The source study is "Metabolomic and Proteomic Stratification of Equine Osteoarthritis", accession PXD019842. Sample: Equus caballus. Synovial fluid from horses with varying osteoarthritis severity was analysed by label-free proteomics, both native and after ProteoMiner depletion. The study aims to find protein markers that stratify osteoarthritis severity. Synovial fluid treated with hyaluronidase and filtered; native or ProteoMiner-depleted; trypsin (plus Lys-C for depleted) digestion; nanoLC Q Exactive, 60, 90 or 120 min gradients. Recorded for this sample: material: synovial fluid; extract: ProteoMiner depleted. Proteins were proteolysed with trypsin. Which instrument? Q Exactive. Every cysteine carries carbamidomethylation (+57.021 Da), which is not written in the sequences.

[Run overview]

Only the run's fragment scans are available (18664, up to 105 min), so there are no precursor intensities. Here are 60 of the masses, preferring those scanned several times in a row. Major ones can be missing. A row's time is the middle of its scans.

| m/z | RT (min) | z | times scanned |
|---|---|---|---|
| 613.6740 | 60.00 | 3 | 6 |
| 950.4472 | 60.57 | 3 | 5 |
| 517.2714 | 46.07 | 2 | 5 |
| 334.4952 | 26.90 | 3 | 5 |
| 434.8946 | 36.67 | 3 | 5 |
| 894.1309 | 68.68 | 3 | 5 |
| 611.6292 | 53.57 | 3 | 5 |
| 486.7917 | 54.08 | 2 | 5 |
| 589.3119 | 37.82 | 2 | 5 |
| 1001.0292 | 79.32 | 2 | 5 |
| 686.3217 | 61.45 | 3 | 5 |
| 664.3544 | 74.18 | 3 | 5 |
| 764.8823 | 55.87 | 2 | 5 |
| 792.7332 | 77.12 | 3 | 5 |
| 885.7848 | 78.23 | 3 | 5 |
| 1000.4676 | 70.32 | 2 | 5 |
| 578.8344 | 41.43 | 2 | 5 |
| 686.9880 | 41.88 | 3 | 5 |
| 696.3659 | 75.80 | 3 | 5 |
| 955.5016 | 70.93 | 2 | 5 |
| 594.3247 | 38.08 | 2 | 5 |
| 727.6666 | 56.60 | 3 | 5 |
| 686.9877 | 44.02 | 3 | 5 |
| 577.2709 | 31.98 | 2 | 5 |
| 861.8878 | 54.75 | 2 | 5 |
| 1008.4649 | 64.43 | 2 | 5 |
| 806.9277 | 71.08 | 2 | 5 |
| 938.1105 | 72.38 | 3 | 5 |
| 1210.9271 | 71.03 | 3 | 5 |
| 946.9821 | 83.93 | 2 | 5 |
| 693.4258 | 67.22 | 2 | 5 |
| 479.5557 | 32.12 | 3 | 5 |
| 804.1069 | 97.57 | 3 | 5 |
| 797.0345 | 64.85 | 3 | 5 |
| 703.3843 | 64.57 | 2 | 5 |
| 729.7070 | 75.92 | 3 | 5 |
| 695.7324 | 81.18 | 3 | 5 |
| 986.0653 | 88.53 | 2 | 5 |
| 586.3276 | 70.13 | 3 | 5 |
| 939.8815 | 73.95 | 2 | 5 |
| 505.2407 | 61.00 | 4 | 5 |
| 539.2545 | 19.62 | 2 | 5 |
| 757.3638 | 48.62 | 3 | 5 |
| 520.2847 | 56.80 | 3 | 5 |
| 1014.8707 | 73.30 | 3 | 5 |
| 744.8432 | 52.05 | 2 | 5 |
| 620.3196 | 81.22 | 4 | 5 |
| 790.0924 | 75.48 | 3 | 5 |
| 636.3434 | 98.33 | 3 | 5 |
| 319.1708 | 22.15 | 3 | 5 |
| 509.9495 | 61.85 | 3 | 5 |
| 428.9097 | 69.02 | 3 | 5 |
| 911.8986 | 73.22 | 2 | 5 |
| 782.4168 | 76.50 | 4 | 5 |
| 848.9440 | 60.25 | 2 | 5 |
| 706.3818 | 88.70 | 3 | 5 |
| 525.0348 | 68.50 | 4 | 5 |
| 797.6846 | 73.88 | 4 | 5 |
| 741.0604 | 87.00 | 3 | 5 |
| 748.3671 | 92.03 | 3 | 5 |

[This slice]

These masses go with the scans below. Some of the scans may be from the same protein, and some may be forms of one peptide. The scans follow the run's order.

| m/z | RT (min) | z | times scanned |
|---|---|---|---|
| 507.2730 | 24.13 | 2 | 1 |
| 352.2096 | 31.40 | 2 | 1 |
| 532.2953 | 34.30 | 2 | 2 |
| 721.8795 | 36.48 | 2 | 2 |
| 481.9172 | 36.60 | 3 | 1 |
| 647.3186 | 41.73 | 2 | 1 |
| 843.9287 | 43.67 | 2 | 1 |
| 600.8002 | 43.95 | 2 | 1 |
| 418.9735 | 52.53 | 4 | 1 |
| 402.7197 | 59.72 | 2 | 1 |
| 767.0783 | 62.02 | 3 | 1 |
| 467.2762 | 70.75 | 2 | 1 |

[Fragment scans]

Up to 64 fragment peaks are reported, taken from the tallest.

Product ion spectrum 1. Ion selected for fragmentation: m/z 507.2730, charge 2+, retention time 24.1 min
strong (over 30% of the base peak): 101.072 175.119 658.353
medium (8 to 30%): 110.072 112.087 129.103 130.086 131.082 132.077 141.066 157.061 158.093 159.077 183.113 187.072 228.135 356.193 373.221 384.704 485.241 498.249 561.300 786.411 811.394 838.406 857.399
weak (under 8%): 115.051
Best candidate: LNQPSTPTR (0.99)
Source protein: Dual specificity mitogen-activated protein kinase kinase 2 (MAP2K2, F6YUU0)
Explained peaks: 101.072 is Imm-Q, 112.087 is Imm-R-NH3, 158.093 is y1-NH3, 175.119 is y1, 228.135 is b2, 356.193 is b3, 373.221 is y3, 384.704 is y7-H2O++, 561.300 is y5, 658.353 is y6, 786.411 is y7

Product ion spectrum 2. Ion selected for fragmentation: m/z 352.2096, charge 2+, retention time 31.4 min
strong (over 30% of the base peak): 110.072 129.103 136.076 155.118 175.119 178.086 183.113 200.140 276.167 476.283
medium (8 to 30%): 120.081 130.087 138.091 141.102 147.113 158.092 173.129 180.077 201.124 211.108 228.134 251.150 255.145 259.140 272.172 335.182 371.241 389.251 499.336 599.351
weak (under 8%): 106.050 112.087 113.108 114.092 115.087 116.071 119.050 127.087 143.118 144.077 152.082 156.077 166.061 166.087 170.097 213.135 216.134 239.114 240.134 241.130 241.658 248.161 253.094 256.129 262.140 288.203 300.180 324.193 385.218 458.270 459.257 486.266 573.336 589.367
Best candidate: LGGSLTR (0.75); alternatively AVGSTLR (0.10); alternatively anything else (0.15)
Source protein: F-actin-capping protein subunit beta (CAPZB, A0A9L0S1R2), if the peptide is right
Explained peaks, taking the likeliest candidate: 112.087 is Imm-R-NH3, 143.118 is a2, 158.092 is y1-NH3, 175.119 is y1, 200.140 is a3, 228.134 is b3, 259.140 is y2-NH3, 276.167 is y2, 371.241 is y3-H2O, 389.251 is y3, 458.270 is y4-H2O, 459.257 is y4-NH3, 476.283 is y4

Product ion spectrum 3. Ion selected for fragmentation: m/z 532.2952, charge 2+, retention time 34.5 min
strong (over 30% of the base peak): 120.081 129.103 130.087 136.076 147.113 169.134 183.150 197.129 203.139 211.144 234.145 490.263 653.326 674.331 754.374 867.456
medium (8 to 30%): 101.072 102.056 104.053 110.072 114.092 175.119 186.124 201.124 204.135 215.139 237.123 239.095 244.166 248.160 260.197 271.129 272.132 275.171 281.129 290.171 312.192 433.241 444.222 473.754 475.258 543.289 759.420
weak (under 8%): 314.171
Best candidate: VPLTYGGQTK (0.99)
Source protein: Joining chain of multimeric IgA and IgM (A0A9L0RV55)
Explained peaks: 101.072 is Imm-Q, 129.103 is y1-H2O, 130.087 is y1-NH3, 136.076 is Imm-Y, 147.113 is y1, 169.134 is a2, 183.150 is internal-PL-CO, 197.129 is b2, 211.144 is internal-PL, 215.139 is internal-LT, 237.123 is y5-NH3++, 248.160 is y2, 312.192 is internal-PLT, 433.241 is y4, 473.754 is y9-H2O++, 475.258 is internal-PLTY, 490.263 is y5, 653.326 is y6, 754.374 is y7, 867.456 is y8

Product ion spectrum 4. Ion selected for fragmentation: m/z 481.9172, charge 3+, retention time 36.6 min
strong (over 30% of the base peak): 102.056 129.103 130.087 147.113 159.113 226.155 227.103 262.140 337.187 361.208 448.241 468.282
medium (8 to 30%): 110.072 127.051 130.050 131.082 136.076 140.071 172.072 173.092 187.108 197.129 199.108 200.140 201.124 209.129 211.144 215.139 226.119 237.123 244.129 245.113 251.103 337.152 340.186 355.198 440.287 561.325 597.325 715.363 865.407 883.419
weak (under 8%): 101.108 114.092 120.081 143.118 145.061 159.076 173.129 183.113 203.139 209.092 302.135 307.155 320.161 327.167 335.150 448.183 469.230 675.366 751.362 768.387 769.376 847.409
Best candidate: KPEIEN[Deamidated]GNLSVDK (0.95)
Source protein: Sushi domain-containing protein (LOC106783161, F6YWC0)
Explained peaks: 101.108 is a1, 102.056 is Imm-E, 129.103 is y1-H2O, 130.087 is y1-NH3, 147.113 is y1, 159.113 is internal-SV-CO, 172.072 is internal-GN, 173.129 is internal-LS-CO, 183.113 is internal-LS-H2O, 187.108 is internal-SV, 199.108 is internal-PE-CO, 201.124 is internal-LS, 209.092 is internal-PE-H2O, 209.129 is b2-NH3, 226.155 is b2, 227.103 is internal-PE, 244.129 is y2-H2O, 245.113 is y2-NH3, 262.140 is y2, 302.135 is internal-SVD, 337.187 is b3-H2O, 340.186 is internal-PEI, 355.198 is b3, 361.208 is y3, 440.287 is a4, 448.241 is y4, 468.282 is b4, 469.230 is internal-PEIE, 561.325 is y5, 597.325 is b5, 675.366 is y6, 715.363 is y7-NH3, 751.362 is b7-H2O, 769.376 is b7, 847.409 is y8, 865.407 is b8-H2O, 883.419 is b8

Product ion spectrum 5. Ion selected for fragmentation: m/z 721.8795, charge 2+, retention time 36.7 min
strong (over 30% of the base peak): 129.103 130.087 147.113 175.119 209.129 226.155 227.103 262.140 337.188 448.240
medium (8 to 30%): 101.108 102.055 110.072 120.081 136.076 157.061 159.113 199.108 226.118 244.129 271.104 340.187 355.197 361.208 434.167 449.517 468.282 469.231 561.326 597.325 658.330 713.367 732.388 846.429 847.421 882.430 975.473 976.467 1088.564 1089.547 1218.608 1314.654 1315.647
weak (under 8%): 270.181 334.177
Against scan 4, the neutral mass is about 0.99 Da lighter. The peaks in common include scan 4's b3, b4, b5, y1, y2, y3, y4 and y5. Shifted by that mass: that scan's b8 to 882.430, y8 to 846.429.
Best candidate: KPEIENGNLSVDK (0.99)
Source protein: Sushi domain-containing protein (LOC106783161, F6YWC0)
Explained peaks: 101.108 is a1, 102.055 is Imm-E, 129.103 is y1-H2O, 130.087 is y1-NH3, 147.113 is y1, 199.108 is internal-PE-CO, 209.129 is b2-NH3, 226.155 is b2, 227.103 is internal-PE, 244.129 is y2-H2O, 262.140 is y2, 337.188 is b3-H2O, 340.187 is internal-PEI, 355.197 is b3, 361.208 is y3, 448.240 is y4, 468.282 is b4, 469.231 is internal-PEIE, 561.326 is y5, 597.325 is b5, 713.367 is p-NH3++, 732.388 is y7, 846.429 is y8, 882.430 is b8, 975.473 is y9, 1088.564 is y10, 1314.654 is y12, 1315.647 is y12 isotope

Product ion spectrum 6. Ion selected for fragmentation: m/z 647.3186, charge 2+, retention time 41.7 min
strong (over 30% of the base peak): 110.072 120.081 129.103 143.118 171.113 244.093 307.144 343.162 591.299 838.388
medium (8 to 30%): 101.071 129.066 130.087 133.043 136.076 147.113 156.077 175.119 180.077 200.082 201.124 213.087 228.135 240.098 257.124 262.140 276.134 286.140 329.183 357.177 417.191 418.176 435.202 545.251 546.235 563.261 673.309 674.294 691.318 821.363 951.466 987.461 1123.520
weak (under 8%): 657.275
Best candidate: VAGDIFQQQCK (0.99)
Source protein: Glucose-6-phosphate 1-dehydrogenase (G6PD, F7DMG5)
Explained peaks: 101.071 is Imm-Q, 120.081 is Imm-F, 129.066 is internal-AG, 129.103 is y1-H2O, 130.087 is y1-NH3, 133.043 is Imm-C(cam), 143.118 is a2, 147.113 is y1, 171.113 is b2, 228.135 is b3, 244.093 is internal-AGD, 257.124 is internal-QQ, 276.134 is internal-FQ, 286.140 is internal-GDI, 307.144 is y2, 343.162 is b4, 357.177 is internal-AGDI, 417.191 is y3-H2O, 418.176 is y3-NH3, 435.202 is y3, 545.251 is y4-H2O, 546.235 is y4-NH3, 563.261 is y4, 674.294 is y5-NH3, 691.318 is y5, 821.363 is y6-NH3, 838.388 is y6, 951.466 is y7, 1123.520 is y9

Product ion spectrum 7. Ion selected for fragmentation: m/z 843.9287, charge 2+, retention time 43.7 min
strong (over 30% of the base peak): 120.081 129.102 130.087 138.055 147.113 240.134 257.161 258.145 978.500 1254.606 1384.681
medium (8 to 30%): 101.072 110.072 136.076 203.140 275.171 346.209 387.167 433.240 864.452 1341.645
Best candidate: AATSRYTLNFESAQK (0.90)
Source protein: Versican core protein (VCAN, A0A5F5PVK6)
Explained peaks: 101.072 is Imm-Q, 120.081 is Imm-F, 129.102 is y1-H2O, 130.087 is y1-NH3, 136.076 is Imm-Y, 147.113 is y1, 257.161 is y2-H2O, 258.145 is y2-NH3, 275.171 is y2, 346.209 is y3, 433.240 is y4, 864.452 is b8, 978.500 is b9, 1254.606 is b11, 1341.645 is b12

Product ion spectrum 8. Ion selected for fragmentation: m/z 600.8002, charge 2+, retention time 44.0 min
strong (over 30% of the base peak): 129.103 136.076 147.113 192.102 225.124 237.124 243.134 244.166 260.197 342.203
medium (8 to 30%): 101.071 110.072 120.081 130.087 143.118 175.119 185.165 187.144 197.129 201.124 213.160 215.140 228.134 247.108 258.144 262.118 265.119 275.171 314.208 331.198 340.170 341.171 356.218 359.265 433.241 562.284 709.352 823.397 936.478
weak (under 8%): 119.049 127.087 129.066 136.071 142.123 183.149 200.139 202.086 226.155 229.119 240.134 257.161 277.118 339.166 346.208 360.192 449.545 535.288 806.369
Relative to scan 7, the neutral mass is about 486.26 Da lighter. Recurring here: scan 7's y1, y2, y3 and y4.
Best candidate: YTLNFESAQK (0.99)
Source protein: Versican core protein (VCAN, A0A5F5PVK6)
Explained peaks: 101.071 is Imm-Q, 120.081 is Imm-F, 129.103 is y1-H2O, 130.087 is y1-NH3, 136.076 is Imm-Y, 147.113 is y1, 237.124 is a2, 247.108 is b2-H2O, 257.161 is y2-H2O, 258.144 is y2-NH3, 265.119 is b2, 275.171 is y2, 346.208 is y3, 360.192 is b3-H2O, 433.241 is y4, 562.284 is y5, 709.352 is y6, 806.369 is y7-NH3, 823.397 is y7, 936.478 is y8

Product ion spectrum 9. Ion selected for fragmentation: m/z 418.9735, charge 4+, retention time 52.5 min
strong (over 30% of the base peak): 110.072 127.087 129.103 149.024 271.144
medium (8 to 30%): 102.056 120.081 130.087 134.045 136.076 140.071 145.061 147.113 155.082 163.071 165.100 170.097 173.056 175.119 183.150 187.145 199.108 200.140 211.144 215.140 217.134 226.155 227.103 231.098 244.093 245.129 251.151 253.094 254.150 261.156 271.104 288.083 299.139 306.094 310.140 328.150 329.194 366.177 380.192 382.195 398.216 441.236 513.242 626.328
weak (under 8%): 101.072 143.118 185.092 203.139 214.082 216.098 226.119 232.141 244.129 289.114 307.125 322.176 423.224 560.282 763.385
Best candidate: LPETLNELHLDHNK (0.99)
Source protein: Biglycan (BGN, O46403)
Explained peaks: 102.056 is Imm-E, 110.072 is Imm-H, 129.103 is y1-H2O, 130.087 is y1-NH3, 147.113 is y1, 183.150 is a2, 211.144 is b2, 244.129 is y2-NH3, 261.156 is y2, 310.140 is internal-PET-H2O, 322.176 is b3-H2O, 328.150 is internal-PET, 366.177 is internal-HLD, 380.192 is internal-ELH, 382.195 is y6++, 398.216 is y3, 423.224 is b4-H2O, 441.236 is b4, 513.242 is y4, 560.282 is y9++, 626.328 is y5, 763.385 is y6

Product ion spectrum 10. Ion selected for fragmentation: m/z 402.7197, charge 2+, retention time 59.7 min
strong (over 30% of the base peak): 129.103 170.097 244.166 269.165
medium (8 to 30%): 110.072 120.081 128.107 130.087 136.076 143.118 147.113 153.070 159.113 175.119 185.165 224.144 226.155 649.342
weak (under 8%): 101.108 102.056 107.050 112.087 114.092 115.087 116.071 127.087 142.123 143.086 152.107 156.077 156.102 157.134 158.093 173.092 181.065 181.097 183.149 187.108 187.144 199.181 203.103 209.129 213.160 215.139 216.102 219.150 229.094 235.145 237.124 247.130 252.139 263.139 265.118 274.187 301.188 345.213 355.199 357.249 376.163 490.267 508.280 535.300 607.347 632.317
Best candidate: TTMNLPK (0.90)
Source protein: Regulator of microtubule dynamics protein 2 (RMDN2, A0A9L0SAR5)
Explained peaks: 101.108 is Imm-K, 129.103 is y1-H2O, 130.087 is y1-NH3, 147.113 is y1, 203.103 is b2, 226.155 is y2-H2O, 244.166 is y2, 357.249 is y3

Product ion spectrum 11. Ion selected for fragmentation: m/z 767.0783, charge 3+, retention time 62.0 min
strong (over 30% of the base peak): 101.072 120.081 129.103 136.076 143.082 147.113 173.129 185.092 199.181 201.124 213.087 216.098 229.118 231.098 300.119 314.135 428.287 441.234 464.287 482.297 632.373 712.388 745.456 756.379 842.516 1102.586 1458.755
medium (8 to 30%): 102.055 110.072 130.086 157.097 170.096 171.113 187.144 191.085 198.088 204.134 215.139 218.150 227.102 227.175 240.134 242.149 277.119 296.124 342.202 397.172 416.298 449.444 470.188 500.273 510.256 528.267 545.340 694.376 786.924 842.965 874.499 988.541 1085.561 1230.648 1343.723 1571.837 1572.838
Best candidate: ISPDTTLLDLQNNEISELRK (0.99)
Source protein: Biglycan (BGN, O46403)
Explained peaks: 101.072 is Imm-Q, 102.055 is Imm-E, 129.103 is y1-H2O, 130.086 is y1-NH3, 147.113 is y1, 173.129 is a2, 201.124 is b2, 296.124 is internal-PDT-H2O, 300.119 is internal-SPD, 314.135 is internal-PDT, 342.202 is internal-LLD, 416.298 is y3, 528.267 is internal-PDTTL, 545.340 is y4, 632.373 is y5, 745.456 is y6, 842.965 is y14++, 874.499 is y7, 988.541 is y8, 1085.561 is y9-NH3, 1102.586 is y9, 1230.648 is y10, 1343.723 is y11, 1458.755 is y12, 1571.837 is y13, 1572.838 is y13 isotope

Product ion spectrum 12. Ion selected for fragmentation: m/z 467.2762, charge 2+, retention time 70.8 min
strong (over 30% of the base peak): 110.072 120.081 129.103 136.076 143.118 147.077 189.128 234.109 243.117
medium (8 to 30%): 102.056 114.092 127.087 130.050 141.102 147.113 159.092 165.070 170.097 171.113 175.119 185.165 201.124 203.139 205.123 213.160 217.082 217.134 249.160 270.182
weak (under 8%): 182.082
Best candidate: no reliable match

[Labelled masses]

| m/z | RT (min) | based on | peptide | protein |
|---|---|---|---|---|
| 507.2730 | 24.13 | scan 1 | LNQPSTPTR | MAP2K2 |
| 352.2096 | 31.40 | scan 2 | LGGSLTR (uncertain) | CAPZB, if the peptide is right |
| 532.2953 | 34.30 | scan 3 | VPLTYGGQTK | Joining chain of multimeric IgA and IgM (A0A9L0RV55) |
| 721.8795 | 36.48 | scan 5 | KPEIENGNLSVDK | Sushi domain-containing protein (F6YWC0) |
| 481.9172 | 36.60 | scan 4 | KPEIEN[Deamidated]GNLSVDK | Sushi domain-containing protein (F6YWC0) |
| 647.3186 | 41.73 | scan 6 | VAGDIFQQQCK | G6PD |
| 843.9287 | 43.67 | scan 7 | AATSRYTLNFESAQK | VCAN |
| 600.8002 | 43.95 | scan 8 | YTLNFESAQK | VCAN |
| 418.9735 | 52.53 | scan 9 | LPETLNELHLDHNK | BGN |
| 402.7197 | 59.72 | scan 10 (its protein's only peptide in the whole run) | TTMNLPK | RMDN2 (rests on one peptide) |
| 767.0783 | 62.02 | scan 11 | ISPDTTLLDLQNNEISELRK | BGN |
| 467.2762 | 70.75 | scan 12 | unknown | - |

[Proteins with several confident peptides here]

- Scans 7 and 8: 2 peptides of Versican core protein (VCAN, A0A5F5PVK6). These scans cover residues 157-171 of its 3400 residues.
- Scans 9 and 11: 2 peptides of Biglycan (BGN, O46403). These scans cover residues 92-111 and 231-244 of its 372 residues.